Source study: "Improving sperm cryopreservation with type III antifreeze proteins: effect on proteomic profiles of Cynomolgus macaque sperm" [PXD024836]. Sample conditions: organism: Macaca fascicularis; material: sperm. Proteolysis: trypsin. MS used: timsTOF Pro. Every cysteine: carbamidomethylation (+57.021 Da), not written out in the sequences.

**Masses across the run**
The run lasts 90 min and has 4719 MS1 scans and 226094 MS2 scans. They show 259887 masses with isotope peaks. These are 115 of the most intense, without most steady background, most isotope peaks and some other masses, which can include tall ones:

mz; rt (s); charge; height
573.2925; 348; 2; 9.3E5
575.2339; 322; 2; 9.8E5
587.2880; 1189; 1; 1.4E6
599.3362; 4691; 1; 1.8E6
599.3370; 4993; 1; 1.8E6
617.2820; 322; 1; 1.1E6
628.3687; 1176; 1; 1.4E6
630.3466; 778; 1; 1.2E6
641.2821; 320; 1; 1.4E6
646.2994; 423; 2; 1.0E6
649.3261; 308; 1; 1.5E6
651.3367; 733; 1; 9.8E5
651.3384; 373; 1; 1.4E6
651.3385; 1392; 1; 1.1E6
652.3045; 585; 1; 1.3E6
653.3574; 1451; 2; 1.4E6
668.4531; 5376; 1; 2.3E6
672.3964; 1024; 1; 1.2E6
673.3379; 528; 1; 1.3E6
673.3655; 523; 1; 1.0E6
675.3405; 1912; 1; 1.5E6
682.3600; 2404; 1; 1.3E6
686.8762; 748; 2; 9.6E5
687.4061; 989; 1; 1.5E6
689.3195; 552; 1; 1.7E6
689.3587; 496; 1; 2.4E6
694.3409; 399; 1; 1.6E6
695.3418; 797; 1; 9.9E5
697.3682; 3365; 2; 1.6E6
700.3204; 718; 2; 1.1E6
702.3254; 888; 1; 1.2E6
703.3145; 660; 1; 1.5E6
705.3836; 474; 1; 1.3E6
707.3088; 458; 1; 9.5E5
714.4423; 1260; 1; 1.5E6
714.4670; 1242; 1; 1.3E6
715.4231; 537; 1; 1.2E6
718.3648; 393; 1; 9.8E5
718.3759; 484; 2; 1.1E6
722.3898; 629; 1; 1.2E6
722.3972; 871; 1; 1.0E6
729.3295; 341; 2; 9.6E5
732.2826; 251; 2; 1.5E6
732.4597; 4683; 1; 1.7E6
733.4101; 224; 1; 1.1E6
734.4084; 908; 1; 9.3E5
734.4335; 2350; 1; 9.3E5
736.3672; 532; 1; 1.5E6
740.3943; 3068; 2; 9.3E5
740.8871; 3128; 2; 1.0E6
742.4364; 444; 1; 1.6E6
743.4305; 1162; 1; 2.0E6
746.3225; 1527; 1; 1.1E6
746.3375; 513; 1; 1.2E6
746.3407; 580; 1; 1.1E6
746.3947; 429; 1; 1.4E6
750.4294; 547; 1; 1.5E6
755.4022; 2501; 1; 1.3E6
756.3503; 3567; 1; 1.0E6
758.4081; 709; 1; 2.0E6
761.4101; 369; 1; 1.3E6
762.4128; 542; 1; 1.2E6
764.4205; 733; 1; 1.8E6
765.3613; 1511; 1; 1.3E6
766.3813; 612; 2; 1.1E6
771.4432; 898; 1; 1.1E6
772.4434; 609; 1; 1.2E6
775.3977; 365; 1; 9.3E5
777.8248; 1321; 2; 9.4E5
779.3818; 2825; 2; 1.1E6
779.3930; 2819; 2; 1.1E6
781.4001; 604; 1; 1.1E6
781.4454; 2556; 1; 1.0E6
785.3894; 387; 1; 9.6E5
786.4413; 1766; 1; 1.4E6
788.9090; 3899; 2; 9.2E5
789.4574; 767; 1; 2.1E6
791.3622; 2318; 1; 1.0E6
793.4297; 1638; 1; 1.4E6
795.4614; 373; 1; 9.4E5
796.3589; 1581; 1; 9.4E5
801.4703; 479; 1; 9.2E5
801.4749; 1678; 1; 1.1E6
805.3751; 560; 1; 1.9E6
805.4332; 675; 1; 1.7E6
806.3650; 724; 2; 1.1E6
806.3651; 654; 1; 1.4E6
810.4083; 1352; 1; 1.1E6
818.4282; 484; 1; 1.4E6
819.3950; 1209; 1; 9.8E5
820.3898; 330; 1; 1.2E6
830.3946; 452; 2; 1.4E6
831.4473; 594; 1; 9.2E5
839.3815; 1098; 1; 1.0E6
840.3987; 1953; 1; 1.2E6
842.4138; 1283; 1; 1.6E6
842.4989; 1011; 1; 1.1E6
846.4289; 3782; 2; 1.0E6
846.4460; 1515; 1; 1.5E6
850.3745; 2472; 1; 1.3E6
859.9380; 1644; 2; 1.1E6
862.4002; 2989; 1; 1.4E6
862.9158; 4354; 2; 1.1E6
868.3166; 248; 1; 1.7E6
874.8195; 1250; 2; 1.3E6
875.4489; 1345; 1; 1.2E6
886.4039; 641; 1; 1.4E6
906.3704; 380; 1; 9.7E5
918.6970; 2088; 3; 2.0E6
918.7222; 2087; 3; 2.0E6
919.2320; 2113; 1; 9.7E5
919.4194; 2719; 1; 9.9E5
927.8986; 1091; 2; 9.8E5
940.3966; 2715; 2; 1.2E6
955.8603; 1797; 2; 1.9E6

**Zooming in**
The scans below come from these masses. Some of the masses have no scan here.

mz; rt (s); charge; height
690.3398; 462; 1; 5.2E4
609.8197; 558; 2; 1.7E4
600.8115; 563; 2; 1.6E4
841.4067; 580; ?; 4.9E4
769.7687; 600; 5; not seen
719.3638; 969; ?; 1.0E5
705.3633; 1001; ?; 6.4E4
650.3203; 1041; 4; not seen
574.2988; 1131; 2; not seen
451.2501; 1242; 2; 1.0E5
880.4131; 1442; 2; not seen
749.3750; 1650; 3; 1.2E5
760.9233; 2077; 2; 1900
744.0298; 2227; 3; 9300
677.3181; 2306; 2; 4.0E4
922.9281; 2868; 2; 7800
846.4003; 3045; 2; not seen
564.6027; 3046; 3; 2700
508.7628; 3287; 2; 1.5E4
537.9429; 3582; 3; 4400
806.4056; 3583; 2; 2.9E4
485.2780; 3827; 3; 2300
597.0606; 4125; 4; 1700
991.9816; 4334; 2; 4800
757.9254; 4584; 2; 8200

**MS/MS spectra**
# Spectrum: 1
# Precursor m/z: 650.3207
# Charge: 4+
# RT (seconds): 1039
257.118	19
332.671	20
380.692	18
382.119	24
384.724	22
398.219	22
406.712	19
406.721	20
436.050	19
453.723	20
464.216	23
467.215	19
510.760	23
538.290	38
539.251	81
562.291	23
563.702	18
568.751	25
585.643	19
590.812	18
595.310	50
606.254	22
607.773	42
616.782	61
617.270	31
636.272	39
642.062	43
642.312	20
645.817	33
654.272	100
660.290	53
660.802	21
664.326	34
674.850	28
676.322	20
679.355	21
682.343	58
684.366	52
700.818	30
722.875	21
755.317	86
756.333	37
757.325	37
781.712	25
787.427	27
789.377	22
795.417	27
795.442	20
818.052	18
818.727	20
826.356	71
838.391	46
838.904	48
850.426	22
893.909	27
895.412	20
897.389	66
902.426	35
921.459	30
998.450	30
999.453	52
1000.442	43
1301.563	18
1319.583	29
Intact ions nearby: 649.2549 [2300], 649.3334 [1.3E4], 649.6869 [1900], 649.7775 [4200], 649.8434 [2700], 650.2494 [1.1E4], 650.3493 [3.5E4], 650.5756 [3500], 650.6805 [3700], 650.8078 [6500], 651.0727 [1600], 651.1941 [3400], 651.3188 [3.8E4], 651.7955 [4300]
Interpretation: KESIHSIQGSIVSPHTAATN(+0.98)GGYSR 99%
Annotated peaks: 654.272 y6; 755.317 y7; 539.251 y5; 826.356 y8; 897.389 y9; 616.782 y12(2+); 682.343 b6; 660.290 y13(2+); 595.310 b5; 838.391 y17(2+); 607.773 y12-H2O(2+); 636.272 y6-H2O; 902.426 y18(2+); 664.326 b6-H2O; 645.817 prec-H2O(4+); 998.450 y10; 700.818 y14-H2O(2+); 1319.583 y13; 674.850 b13-H2O(2+); 893.909 y18-NH3(2+); 464.216 y4-H2O; 398.219 b7(2+); 453.723 b8-NH3(2+); 332.671 b6-H2O(2+); 795.442 b7; 1301.563 y13-H2O; 590.812 b11(2+)

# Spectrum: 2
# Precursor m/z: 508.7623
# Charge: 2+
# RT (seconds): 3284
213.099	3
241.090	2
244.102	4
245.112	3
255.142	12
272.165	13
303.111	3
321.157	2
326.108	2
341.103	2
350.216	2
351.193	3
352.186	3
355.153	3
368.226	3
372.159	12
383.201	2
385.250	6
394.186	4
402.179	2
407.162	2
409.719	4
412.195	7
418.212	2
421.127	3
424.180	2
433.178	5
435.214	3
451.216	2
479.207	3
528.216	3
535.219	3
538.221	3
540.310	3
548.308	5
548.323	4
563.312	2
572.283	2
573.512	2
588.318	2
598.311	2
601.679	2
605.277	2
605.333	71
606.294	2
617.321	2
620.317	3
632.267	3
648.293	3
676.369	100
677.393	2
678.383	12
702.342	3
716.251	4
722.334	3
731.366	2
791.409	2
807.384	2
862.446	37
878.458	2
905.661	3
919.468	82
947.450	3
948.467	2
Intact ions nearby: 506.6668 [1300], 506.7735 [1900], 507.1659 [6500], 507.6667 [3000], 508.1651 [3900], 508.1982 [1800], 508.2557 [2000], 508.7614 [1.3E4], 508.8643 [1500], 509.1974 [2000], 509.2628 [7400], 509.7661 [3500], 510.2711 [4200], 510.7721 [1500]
Interpretation: PGWAGYLPR 99%
Annotated peaks: 676.369 y6; 919.468 y8; 605.333 y5; 862.446 y7; 272.165 y2; 255.142 y2-NH3; 372.159 int. GWAG; 412.195 b4; 385.250 y3; 548.308 y4; 394.186 b4-H2O; 368.226 y3-NH3

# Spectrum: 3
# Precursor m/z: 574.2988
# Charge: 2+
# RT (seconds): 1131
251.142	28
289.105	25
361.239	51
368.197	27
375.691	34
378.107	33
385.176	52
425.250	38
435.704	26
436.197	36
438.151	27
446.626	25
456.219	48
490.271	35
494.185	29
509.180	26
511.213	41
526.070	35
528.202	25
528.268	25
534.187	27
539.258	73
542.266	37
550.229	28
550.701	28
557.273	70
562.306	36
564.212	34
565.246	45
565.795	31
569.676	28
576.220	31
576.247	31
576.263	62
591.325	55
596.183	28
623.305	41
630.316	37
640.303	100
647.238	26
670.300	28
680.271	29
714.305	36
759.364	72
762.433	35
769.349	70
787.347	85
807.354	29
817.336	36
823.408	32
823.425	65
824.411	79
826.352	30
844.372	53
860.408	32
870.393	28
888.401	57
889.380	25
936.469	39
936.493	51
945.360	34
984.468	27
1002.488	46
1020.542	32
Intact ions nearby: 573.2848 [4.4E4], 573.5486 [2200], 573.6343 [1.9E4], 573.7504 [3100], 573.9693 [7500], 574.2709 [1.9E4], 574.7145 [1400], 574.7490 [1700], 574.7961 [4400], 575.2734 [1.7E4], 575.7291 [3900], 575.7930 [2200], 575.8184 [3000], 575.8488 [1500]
Interpretation: QT(-18.01)IMTTETLK 90%
Annotated peaks: 640.303 b6-H2O; 787.347 b7; 539.258 b5-H2O; 759.364 a7; 557.273 b5; 769.349 b7-H2O; 888.401 b8; 591.325 y5; 361.239 y3; 936.493 y8; 456.219 b4; 1002.488 y9-NH3; 860.408 a8; 823.408 y7; 870.393 b8-H2O; 984.468 b9-NH3

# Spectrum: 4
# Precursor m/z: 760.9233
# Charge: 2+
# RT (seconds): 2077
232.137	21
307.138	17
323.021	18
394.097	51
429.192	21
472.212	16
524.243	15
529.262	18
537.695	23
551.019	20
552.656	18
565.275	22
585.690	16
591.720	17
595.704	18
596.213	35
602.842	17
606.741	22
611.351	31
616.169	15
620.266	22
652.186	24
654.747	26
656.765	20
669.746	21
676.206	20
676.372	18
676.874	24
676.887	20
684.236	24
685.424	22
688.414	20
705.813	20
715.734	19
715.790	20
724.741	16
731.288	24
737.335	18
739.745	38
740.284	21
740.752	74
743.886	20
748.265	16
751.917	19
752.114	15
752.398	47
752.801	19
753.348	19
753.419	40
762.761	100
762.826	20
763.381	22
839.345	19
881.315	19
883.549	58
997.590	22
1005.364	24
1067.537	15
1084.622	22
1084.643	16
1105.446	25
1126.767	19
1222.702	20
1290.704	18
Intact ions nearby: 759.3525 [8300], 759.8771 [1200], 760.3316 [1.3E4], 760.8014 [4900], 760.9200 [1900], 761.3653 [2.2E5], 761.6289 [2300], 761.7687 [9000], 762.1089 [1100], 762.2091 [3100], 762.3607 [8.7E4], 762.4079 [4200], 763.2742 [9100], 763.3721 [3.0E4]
Interpretation: AVEHSNVVINLIGR 90%
Annotated peaks: 883.549 y8; 752.398 prec-NH3(2+); 611.351 y11(2+); 685.424 y6; 997.590 y9; 620.266 b6-H2O; 232.137 y2; 751.917 prec-H2O(2+); 602.842 y11-NH3(2+); 1084.643 y10; 524.243 b5

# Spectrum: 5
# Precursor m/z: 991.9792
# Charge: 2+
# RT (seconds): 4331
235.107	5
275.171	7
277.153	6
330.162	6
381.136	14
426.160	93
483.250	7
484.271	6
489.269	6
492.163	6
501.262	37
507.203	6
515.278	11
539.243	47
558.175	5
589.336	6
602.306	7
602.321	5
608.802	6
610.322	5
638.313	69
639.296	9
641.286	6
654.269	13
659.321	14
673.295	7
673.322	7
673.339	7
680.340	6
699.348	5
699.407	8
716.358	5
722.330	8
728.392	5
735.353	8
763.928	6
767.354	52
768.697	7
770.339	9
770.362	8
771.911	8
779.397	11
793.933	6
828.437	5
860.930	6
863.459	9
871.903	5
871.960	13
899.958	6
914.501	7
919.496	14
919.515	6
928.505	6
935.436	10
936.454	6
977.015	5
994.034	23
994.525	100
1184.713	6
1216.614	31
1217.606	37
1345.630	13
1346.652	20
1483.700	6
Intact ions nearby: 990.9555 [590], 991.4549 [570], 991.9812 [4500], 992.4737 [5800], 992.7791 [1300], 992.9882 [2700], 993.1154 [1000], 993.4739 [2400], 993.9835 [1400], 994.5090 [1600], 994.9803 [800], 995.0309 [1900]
Interpretation: DFYIVEPLAFEGTPEQK 99%
Annotated peaks: 426.160 b3; 638.313 b5; 767.354 b6; 539.243 b4; 501.262 y4; 1216.614 y11; 659.321 y6; 1345.630 y12; 779.397 y14(2+); 935.436 y8; 770.362 y7-H2O; 673.339 y12(2+); 275.171 y2; 483.250 y4-H2O; 608.802 y11(2+); 277.153 int. YI; 860.930 y15(2+); 602.321 y5; 610.322 a5; 235.107 a2

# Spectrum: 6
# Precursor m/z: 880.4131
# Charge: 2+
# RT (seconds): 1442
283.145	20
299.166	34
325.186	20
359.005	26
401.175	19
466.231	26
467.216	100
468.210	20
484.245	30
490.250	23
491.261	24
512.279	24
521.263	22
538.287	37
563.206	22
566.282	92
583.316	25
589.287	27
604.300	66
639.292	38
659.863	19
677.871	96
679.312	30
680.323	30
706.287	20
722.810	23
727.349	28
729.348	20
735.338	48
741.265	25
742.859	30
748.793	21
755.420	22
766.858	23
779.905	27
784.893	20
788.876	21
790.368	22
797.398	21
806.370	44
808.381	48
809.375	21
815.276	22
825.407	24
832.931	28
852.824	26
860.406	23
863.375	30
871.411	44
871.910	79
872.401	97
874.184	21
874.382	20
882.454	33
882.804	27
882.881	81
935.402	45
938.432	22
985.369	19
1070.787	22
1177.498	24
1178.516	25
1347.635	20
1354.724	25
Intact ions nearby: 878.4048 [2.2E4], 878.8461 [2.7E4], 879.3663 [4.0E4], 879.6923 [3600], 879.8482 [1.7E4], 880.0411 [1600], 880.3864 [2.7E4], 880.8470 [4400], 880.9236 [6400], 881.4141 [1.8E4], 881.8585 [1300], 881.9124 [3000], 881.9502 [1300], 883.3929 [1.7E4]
Interpretation: QGINAVNQEAMNNTQK 99%
Annotated peaks: 467.216 b5-NH3; 566.282 b6-NH3; 871.910 prec-NH3(2+); 604.300 y5; 735.338 y6; 808.381 b8-NH3; 935.402 y8; 871.411 prec-H2O(2+); 806.370 y7; 299.166 b3; 680.323 b7-NH3; 484.245 b5; 466.231 b5-H2O; 583.316 b6; 1177.498 y10; 825.407 b8; 490.250 y4; 722.810 y13-NH3(2+); 1347.635 y12; 468.210 y8(2+)

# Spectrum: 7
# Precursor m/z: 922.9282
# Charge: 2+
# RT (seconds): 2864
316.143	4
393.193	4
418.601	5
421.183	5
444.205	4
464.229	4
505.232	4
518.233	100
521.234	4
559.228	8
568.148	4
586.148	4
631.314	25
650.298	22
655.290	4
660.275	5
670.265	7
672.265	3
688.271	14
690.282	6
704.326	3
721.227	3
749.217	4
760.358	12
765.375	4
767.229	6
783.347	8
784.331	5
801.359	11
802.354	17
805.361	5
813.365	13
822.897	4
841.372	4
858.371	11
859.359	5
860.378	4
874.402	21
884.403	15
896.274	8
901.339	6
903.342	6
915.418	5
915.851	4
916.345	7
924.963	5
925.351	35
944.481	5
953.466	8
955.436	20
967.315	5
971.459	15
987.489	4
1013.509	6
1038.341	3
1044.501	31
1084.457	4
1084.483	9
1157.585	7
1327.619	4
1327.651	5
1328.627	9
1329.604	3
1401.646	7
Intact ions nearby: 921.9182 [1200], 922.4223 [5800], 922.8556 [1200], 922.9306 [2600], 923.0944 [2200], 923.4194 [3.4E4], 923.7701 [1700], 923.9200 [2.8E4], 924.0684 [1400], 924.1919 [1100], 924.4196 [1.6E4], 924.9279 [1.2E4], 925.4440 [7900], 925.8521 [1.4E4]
Interpretation: SDLQDELGINELPNCK 99%
Annotated peaks: 518.233 y4; 1044.501 y9; 631.314 y5; 874.402 y7; 971.459 b9; 688.271 b6; 760.358 y6; 801.359 b7; 858.371 b8; 783.347 b7-H2O; 559.228 b5; 1157.585 y10; 670.265 b6-H2O; 1401.646 y12; 660.275 a6; 784.331 b7-NH3; 421.183 y3; 987.489 y8; 1327.619 b12; 444.205 b4; 316.143 b3

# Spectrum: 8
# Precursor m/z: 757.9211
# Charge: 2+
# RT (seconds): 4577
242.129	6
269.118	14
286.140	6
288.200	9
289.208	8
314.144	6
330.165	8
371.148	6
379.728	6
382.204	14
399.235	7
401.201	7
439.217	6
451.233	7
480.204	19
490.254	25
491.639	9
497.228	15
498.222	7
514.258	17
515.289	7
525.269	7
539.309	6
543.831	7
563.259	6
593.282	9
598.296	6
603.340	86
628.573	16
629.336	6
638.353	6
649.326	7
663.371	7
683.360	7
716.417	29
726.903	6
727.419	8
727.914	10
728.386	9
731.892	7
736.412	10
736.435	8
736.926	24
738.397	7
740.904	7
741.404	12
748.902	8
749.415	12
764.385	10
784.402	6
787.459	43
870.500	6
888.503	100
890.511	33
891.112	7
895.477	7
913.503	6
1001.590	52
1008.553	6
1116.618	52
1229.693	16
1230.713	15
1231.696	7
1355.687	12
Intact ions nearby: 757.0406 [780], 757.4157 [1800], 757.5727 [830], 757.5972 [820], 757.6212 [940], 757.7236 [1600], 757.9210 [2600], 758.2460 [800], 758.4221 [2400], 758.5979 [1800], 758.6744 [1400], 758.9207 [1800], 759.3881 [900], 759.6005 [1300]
Interpretation: K(+43.01)NIDLTAIISDLR 85%; else (+43.01)-KNIDLTAIISDLR 5%
Annotated peaks (first sequence): 888.503 y8; 603.340 y5; 1001.590 y9; 1116.618 y10; 787.459 y7; 716.417 y6; 490.254 y4; 514.258 b4; 1229.693 y11; 497.228 b4-NH3; 269.118 b2-NH3; 382.204 b3-NH3; 749.415 prec-NH3(2+); 288.200 y2; 728.386 b6; 330.165 int. DLT; 399.235 b3; 895.477 b8-NH3; 401.201 int. DLTA; 663.371 y12-H2O(2+); 870.500 y8-H2O; 1008.553 b9-NH3

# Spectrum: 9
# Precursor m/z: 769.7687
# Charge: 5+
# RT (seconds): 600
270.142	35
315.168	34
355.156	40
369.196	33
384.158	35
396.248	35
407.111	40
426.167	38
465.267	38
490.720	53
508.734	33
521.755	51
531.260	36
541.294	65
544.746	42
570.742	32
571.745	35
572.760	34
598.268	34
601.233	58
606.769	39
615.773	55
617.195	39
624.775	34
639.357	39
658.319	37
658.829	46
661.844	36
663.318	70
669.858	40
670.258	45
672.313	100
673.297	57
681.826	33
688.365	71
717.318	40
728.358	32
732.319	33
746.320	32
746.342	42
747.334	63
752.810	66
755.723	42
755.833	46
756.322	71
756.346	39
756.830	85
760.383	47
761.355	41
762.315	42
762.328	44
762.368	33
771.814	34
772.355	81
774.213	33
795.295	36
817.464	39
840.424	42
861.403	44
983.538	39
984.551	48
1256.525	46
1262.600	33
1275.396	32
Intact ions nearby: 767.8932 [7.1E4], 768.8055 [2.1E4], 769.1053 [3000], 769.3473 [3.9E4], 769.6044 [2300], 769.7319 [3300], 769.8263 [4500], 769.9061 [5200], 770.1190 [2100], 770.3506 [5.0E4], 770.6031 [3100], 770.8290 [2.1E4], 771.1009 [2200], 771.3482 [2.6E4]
Interpretation: no confident match

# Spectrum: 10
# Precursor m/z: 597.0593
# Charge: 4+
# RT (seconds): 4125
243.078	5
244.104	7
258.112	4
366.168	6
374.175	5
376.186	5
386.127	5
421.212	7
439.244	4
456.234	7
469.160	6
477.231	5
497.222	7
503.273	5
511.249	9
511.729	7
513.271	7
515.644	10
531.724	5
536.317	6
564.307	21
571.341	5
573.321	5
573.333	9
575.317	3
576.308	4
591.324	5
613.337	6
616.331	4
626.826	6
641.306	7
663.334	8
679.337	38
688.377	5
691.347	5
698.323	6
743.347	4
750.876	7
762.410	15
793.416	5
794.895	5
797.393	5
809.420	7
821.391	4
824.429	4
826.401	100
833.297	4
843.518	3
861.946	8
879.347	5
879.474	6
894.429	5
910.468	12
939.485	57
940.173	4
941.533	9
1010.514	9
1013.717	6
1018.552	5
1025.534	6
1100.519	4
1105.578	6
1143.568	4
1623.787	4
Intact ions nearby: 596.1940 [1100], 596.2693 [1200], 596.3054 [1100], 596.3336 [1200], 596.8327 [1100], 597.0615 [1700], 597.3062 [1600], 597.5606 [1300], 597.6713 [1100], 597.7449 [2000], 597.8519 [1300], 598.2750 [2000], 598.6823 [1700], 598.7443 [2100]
Interpretation: SLLDHPVLEELDLSHNLIGDR 90%
Annotated peaks: 762.410 b7; 910.468 y16(2+); 573.333 y5; 663.334 b6; 861.946 y15(2+); 456.234 y8(2+); 626.826 y11(2+); 691.347 y12(2+); 894.429 y8-NH3; 824.429 y7; 1623.787 y14

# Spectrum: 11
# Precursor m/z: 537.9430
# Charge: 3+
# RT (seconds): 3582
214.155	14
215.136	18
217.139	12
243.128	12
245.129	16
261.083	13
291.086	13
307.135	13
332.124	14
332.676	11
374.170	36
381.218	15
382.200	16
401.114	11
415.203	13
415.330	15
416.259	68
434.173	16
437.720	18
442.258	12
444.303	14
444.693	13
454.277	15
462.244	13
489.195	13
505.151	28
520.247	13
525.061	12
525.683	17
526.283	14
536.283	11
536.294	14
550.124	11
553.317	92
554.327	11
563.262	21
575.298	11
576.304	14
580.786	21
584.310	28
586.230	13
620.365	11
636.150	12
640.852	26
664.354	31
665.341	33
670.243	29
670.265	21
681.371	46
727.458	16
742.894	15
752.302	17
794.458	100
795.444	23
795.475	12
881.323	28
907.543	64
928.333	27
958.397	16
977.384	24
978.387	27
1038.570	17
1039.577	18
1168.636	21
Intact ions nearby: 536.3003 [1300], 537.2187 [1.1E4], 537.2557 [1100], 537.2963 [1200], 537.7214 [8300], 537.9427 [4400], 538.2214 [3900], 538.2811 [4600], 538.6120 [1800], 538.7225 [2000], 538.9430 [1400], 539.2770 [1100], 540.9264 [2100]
Interpretation: EAMLEMLLQHQIR 99%
Annotated peaks: 794.458 y6; 553.317 y4; 416.259 y3; 907.543 y7; 681.371 y5; 374.170 int. MLE; 664.354 y5-NH3; 584.310 y9(2+); 640.852 y10(2+); 1039.577 y8+i; 1038.570 y8; 454.277 y7(2+); 332.124 b3; 536.294 y4-NH3; 575.298 y9-H2O(2+); 332.676 y5-NH3(2+)

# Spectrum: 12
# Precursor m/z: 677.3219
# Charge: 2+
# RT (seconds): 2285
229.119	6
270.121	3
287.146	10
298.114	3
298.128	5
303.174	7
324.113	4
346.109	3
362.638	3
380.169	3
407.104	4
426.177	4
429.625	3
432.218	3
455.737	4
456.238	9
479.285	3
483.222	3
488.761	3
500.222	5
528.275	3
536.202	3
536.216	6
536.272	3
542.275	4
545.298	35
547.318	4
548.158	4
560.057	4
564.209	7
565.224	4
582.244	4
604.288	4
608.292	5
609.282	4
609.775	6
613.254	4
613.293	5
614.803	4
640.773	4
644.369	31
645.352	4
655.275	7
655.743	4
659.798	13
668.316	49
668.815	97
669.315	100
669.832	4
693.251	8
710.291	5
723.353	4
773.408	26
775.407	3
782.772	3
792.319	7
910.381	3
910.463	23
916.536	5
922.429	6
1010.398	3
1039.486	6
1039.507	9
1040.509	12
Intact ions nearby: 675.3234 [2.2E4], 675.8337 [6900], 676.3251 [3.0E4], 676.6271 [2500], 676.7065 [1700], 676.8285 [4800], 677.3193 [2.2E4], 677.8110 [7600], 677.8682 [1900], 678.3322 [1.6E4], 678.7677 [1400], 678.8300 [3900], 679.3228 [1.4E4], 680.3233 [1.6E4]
Interpretation: QWEHEVLEQR 99%
Annotated peaks: 669.315 prec-NH3(2+)+i; 668.815 prec-NH3(2+); 668.316 prec-H2O(2+); 545.298 y4; 644.369 y5; 773.408 y6; 910.463 y7; 287.146 a2; 1039.507 y8; 693.251 b5-NH3; 792.319 b6-NH3; 564.209 b4-NH3; 303.174 y2; 922.429 b7; 613.293 y9(2+); 710.291 b5; 426.177 b3-H2O; 455.737 y7(2+); 604.288 y9-H2O(2+); 298.114 b2-NH3; 432.218 y3; 528.275 y4-NH3

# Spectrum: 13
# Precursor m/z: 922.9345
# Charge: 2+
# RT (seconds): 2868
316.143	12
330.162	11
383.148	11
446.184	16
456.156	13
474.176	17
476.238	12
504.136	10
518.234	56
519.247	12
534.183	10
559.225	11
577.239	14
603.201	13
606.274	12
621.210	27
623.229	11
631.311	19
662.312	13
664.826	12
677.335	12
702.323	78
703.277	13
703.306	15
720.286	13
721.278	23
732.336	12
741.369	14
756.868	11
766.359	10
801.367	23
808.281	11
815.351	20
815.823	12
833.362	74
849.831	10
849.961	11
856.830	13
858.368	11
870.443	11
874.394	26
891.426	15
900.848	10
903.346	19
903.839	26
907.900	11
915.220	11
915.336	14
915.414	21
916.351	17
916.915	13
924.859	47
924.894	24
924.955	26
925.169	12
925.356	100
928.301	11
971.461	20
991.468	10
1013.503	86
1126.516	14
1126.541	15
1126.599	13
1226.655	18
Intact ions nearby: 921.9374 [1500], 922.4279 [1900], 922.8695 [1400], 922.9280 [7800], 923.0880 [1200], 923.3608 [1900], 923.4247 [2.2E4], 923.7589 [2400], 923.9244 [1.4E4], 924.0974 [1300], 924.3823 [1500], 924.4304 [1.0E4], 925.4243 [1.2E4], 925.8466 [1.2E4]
Same precursor as scan 7 and at about the same time. Recurring here: that scan's b3, b5, b8, b9, y4, y5 and y7.
Interpretation: SDLQDELGINELPNCK 90%
Annotated peaks: 518.234 y4; 874.394 y7; 971.461 b9; 631.311 y5; 316.143 b3; 559.225 b5; 858.368 b8

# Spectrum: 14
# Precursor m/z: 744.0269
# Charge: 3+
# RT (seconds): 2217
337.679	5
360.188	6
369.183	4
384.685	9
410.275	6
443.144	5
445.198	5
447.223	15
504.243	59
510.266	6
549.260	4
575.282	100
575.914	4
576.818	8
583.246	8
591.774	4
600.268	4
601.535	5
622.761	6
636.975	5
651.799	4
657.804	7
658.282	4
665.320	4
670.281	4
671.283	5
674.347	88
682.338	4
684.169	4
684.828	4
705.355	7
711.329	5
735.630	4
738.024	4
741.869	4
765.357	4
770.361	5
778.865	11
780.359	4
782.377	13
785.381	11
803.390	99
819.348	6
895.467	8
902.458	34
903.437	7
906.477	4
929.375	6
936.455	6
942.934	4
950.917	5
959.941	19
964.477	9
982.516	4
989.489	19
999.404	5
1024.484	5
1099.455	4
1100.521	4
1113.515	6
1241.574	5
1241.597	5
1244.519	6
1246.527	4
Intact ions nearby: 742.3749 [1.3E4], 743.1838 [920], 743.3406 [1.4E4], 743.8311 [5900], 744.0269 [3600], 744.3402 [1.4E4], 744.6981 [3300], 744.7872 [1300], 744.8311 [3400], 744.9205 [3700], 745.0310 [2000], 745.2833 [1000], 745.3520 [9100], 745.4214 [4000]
Interpretation: ALKPPCDLSMQSVEVAGSGGAR 99%
Annotated peaks: 575.282 y7; 803.390 y9; 674.347 y8; 504.243 y6; 902.458 y10; 989.489 y11; 447.223 y5; 782.377 b7; 785.381 y9-H2O; 778.865 b14(2+); 964.477 b9-H2O; 895.467 b8; 583.246 int. PPCDL; 705.355 b13-H2O(2+); 410.275 b4; 360.188 y4; 1113.515 b10; 950.917 y19-NH3(2+); 337.679 y8(2+); 1241.597 b11; 770.361 b14-NH3(2+); 738.024 prec-H2O(3+); 765.357 b7-NH3; 670.281 int. PPCDLS; 1100.521 y12-NH3

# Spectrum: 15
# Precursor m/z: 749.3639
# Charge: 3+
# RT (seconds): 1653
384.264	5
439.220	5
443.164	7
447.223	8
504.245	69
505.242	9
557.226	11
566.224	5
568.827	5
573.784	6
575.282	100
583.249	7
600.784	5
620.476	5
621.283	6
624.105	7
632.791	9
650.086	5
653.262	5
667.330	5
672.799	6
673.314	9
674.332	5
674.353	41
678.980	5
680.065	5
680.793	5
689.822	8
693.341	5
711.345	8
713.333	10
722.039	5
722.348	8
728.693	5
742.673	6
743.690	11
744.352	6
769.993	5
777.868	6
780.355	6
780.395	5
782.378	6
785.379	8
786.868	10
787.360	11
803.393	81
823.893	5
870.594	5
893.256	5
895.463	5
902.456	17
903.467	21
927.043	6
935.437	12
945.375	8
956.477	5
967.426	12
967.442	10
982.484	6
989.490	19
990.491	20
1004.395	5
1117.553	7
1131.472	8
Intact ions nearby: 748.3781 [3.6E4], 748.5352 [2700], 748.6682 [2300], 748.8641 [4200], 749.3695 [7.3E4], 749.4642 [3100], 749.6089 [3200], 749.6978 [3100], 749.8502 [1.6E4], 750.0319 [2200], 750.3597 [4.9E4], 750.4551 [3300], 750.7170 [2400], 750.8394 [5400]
Against scan 14, this peptide measures about 16.01 Da heavier. Shared peaks include that scan's b8, y5, y6, y7, y8, y9, y10 and y11. Shifted by that mass, divided by the ion's charge: scan 14's b14(2+) to 786.868.
Interpretation: ALKPPCDLSM(+15.99)QSVEVAGSGGAR 99%
Annotated peaks: 575.282 y7; 803.393 y9; 504.245 y6; 674.353 y8; 990.491 y11+i; 989.490 y11; 902.456 y10; 935.437 b18-NH3(2+); 743.690 prec-NH3(3+); 713.333 b13-H2O(2+); 786.868 b14(2+); 967.442 y19(2+); 632.791 y13(2+); 722.348 b13(2+); 785.379 y9-H2O; 447.223 y5; 583.249 int. PPCDL; 1117.553 y12; 672.799 b12(2+); 982.484 b9; 777.868 b14-H2O(2+); 782.378 b7; 439.220 b8-H2O(2+); 895.463 b8

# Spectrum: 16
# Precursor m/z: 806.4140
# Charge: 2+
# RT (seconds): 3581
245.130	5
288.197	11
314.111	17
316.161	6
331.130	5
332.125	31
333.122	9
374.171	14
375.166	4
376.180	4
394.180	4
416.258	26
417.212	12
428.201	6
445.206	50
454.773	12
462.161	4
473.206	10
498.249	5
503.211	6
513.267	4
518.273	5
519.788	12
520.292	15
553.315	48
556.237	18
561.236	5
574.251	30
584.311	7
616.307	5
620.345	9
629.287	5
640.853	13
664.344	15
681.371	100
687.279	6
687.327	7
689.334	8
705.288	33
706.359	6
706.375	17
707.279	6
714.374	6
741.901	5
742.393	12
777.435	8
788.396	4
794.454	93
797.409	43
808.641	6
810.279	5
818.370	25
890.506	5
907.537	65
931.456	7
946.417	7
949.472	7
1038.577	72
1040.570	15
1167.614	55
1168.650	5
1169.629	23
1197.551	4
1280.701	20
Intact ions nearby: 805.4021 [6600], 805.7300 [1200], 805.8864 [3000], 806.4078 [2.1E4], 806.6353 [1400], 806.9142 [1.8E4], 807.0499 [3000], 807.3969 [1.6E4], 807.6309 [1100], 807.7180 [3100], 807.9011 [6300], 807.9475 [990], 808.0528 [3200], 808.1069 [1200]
Same neutral mass as scan 11, at another charge and at about the same time. Shared peaks include that scan's y3, y4, y5, y6, y7, y8, y9(2+) and y10(2+).
Interpretation: EAMLEMLLQHQIR 99%
Annotated peaks: 681.371 y5; 794.454 y6; 1038.577 y8; 907.537 y7; 1167.614 y9; 445.206 b4; 553.315 y4; 797.409 prec-H2O(2+); 705.288 b6; 332.125 b3; 574.251 b5; 416.258 y3; 818.370 b7; 1280.701 y10; 556.237 b5-H2O; 706.375 y11(2+); 314.111 b3-H2O; 664.344 y5-NH3; 520.292 y8(2+)+i; 374.171 int. MLE; 640.853 y10(2+); 519.788 y8(2+); 417.212 a4; 288.197 y2; 777.435 y6-NH3; 584.311 y9(2+); 931.456 b8; 687.279 b6-H2O; 245.130 int. ML; 890.506 y7-NH3; 394.180 int. QHQ

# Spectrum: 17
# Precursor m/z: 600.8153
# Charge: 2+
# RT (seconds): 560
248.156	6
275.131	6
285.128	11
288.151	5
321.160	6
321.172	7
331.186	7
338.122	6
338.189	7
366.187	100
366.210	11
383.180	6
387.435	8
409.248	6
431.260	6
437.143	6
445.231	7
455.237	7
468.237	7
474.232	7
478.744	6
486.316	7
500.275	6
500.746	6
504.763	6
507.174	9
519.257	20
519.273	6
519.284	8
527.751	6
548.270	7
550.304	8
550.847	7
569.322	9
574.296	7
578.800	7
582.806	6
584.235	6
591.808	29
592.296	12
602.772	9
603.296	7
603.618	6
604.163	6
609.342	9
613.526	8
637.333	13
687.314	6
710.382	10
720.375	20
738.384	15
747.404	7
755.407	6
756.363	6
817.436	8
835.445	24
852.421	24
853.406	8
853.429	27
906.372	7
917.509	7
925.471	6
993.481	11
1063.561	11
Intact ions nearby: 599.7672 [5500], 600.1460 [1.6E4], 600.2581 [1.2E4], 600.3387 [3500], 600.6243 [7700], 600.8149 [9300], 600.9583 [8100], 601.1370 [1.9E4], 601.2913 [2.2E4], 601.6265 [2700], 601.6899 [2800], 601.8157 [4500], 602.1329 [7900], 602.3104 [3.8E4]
Interpretation: HFVALSTNT(-18.01)TK 30%; else HFVALS(-18.01)TNTTK 30%; else HFVALST(-18.01)NTTK 20%; else HFVALSTNTT(-18.01)K 5%
Annotated peaks (first sequence): 366.187 b3-H2O; 591.808 prec-H2O(2+); 853.429 b8-NH3; 852.421 b8-H2O; 519.257 b10-NH3(2+); 738.384 b7-H2O; 637.333 b6-H2O; 1063.561 y10; 550.304 b5-H2O; 817.436 y8; 468.237 b9-H2O(2+); 455.237 b4; 248.156 y2

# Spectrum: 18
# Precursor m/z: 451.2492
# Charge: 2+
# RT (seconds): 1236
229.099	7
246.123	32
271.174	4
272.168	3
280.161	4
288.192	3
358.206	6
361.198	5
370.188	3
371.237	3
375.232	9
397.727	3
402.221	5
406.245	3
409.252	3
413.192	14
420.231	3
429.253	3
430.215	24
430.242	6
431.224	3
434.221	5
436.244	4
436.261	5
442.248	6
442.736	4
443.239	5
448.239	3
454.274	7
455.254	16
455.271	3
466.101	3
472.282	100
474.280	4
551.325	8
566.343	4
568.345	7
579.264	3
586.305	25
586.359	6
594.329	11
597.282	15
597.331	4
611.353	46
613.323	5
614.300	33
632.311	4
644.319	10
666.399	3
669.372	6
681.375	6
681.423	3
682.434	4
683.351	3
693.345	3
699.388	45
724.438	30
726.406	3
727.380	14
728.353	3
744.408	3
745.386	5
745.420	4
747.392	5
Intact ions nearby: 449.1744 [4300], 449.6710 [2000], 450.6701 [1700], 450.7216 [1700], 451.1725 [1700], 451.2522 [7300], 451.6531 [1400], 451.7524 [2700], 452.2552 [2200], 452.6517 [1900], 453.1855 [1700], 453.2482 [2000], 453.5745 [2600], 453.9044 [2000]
Interpretation: CLRPSLR 99%
Annotated peaks: 472.282 y4; 611.353 y5-NH3; 699.388 a6; 614.300 b5; 246.123 a2; 724.438 y6-NH3; 586.305 a5; 430.215 b3; 455.254 y4-NH3; 597.282 b5-NH3; 413.192 b3-NH3; 727.380 b6; 375.232 y3; 454.274 y4-H2O; 442.248 prec-H2O(2+); 358.206 y3-NH3; 402.221 a3; 442.736 prec-NH3(2+); 271.174 y2-NH3; 371.237 y6(2+)

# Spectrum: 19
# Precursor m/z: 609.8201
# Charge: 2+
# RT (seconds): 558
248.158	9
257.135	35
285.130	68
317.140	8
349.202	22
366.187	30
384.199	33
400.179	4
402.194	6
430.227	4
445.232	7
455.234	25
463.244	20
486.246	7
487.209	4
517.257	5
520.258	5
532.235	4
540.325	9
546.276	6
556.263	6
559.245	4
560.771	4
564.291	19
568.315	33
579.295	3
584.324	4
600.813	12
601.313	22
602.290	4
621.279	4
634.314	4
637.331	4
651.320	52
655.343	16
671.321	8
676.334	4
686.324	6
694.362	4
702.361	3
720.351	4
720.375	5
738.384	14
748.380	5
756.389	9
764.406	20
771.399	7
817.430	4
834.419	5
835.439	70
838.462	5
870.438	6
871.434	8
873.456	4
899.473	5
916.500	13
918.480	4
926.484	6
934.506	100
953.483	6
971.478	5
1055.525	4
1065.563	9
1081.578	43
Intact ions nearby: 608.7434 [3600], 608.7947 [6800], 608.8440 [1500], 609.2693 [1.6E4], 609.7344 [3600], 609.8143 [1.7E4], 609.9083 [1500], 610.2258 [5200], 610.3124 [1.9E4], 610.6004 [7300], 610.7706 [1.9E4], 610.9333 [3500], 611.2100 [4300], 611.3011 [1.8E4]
Interpretation: HFVALSTNTTK 99%
Annotated peaks: 934.506 y9; 835.439 y8; 285.130 b2; 651.320 y6; 1081.578 y10; 257.135 a2; 568.315 b5; 384.199 b3; 366.187 b3-H2O; 455.234 b4; 601.313 prec-NH3(2+); 349.202 y3; 463.244 y4; 764.406 y7; 564.291 y5; 655.343 b6; 738.384 b7-H2O; 916.500 y9-H2O; 600.813 prec-H2O(2+); 540.325 a5; 248.158 y2; 756.389 b7; 317.140 int. TNT; 486.246 b9(2+); 445.232 y4-H2O; 546.276 y5-H2O; 870.438 b8; 953.483 b9-H2O; 971.478 b9; 817.430 y8-H2O; 637.331 b6-H2O

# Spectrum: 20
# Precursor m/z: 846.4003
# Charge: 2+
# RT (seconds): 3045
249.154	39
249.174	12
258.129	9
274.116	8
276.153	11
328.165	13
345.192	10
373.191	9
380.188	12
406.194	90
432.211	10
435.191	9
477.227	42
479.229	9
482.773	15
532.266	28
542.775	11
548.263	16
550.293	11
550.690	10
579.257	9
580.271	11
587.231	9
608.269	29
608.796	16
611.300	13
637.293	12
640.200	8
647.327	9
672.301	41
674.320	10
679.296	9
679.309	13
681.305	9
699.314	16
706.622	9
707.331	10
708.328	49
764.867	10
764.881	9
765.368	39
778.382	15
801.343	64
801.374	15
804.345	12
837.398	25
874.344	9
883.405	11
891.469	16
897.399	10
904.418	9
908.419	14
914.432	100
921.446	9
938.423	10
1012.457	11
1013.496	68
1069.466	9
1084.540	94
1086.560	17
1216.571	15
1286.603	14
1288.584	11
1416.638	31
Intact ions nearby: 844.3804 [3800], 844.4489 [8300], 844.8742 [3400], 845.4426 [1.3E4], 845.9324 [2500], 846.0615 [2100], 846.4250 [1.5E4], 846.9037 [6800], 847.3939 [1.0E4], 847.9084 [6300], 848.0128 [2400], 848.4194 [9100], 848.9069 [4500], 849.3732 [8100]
Interpretation: YLEAMAVIEHMQEK 99%
Annotated peaks: 914.432 y7; 1084.540 y9; 406.194 b3; 1013.496 y8; 801.343 y6; 708.328 y12(2+); 477.227 b4; 672.301 y5; 249.154 a2; 1416.638 b12; 608.269 b5; 837.398 prec-H2O(2+); 891.469 b8; 699.314 y12-H2O(2+); 778.382 b7; 1286.603 y11; 679.309 b6; 380.188 int. IEH; 580.271 a5; 542.775 y9(2+); 276.153 y2; 1288.584 b11; 897.399 y7-NH3; 764.881 y13(2+)

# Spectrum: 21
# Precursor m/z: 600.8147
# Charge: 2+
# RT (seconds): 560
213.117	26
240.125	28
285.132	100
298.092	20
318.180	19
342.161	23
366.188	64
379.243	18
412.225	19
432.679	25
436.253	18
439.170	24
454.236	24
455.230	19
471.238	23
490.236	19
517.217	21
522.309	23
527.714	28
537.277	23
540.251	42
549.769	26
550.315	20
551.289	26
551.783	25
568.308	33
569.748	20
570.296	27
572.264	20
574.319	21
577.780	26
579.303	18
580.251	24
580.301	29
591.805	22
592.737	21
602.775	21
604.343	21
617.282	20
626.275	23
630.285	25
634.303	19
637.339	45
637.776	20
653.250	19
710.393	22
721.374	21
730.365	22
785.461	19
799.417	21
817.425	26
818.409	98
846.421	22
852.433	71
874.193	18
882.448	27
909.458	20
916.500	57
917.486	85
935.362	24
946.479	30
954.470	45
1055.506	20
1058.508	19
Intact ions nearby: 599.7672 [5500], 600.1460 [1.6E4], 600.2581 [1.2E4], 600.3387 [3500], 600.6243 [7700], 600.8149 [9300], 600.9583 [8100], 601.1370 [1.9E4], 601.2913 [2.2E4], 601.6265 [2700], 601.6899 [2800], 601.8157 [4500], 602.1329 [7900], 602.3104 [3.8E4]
Interpretation: HFVALS(-18.01)TNTTK 20%; else HFVALST(-18.01)NTTK 10%
Annotated peaks (first sequence): 285.132 b2; 852.433 b8; 366.188 b3-H2O; 916.500 y9; 637.339 b6; 568.308 b5; 817.425 y8; 591.805 prec-H2O(2+); 799.417 y8-H2O; 550.315 b5-H2O; 455.230 b4; 318.180 int. FVA

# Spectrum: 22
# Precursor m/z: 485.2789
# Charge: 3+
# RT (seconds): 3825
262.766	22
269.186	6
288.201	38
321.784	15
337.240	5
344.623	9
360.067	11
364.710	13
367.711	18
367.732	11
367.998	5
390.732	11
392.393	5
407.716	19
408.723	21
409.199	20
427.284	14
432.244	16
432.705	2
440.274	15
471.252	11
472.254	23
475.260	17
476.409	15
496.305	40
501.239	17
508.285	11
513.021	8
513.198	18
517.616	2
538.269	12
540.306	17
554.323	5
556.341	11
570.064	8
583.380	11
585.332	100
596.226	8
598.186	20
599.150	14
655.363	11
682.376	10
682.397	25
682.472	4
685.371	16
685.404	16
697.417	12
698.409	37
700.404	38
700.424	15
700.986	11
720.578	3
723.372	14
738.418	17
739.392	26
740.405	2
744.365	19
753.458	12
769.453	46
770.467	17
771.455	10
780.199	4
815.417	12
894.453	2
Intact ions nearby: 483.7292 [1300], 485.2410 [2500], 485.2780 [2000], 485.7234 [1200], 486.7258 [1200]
Interpretation: KNIDLTAIIS(-18.01)DLR 45%; else KNIDLTAIISD(-18.01)LR 45%
Annotated peaks (first sequence): 585.332 y5; 769.453 y7; 288.201 y2; 698.409 y6; 739.392 b7-NH3; 472.254 y4; 738.418 b7-H2O; 471.252 b4

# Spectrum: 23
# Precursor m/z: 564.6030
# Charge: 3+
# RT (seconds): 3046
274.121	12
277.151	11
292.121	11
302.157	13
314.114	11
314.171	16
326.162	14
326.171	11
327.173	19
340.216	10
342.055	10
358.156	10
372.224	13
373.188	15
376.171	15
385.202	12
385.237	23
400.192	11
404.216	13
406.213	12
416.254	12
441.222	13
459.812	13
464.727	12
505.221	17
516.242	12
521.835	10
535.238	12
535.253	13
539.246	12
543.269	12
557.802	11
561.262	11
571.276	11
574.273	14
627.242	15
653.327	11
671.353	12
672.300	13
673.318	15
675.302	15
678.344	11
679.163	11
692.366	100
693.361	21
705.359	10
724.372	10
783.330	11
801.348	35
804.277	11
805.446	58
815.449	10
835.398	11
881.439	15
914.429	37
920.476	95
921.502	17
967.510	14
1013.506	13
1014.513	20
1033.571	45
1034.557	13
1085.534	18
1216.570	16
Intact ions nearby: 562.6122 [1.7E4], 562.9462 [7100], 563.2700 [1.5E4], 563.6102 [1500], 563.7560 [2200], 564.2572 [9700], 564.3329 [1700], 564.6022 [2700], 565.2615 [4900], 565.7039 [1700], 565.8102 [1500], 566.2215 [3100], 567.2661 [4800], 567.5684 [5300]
The same neutral mass as scan 20, in a different charge state and at about the same time. The peaks in common include scan 20's y5, y6, y7 and y8.
Interpretation: YLEAMAVIEHMQEK 90%
Annotated peaks: 914.429 y7; 801.348 y6; 404.216 y3; 1013.506 y8; 672.300 y5; 535.253 y4; 277.151 b2; 783.330 y6-H2O

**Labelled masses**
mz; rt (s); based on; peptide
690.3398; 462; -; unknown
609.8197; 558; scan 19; HFVALSTNTTK
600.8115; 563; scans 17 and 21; HFVALSTNT(-18.01)TK (site uncertain)
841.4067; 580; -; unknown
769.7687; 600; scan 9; unknown
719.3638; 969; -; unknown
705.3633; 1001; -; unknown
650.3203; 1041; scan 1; KESIHSIQGSIVSPHTAATN(+0.98)GGYSR
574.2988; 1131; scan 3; QT(-18.01)IMTTETLK
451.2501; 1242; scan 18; CLRPSLR
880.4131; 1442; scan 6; QGINAVNQEAMNNTQK
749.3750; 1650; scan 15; ALKPPCDLSM(+15.99)QSVEVAGSGGAR
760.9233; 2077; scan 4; AVEHSNVVINLIGR
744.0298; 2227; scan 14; ALKPPCDLSMQSVEVAGSGGAR
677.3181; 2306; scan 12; QWEHEVLEQR
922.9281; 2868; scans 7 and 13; SDLQDELGINELPNCK
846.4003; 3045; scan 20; YLEAMAVIEHMQEK
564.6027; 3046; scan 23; YLEAMAVIEHMQEK
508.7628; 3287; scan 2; PGWAGYLPR
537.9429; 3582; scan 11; EAMLEMLLQHQIR
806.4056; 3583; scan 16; EAMLEMLLQHQIR
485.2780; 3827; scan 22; KNIDLTAIIS(-18.01)DLR (site uncertain)
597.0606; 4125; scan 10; SLLDHPVLEELDLSHNLIGDR
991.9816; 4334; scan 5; DFYIVEPLAFEGTPEQK
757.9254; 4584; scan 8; K(+43.01)NIDLTAIISDLR (site uncertain)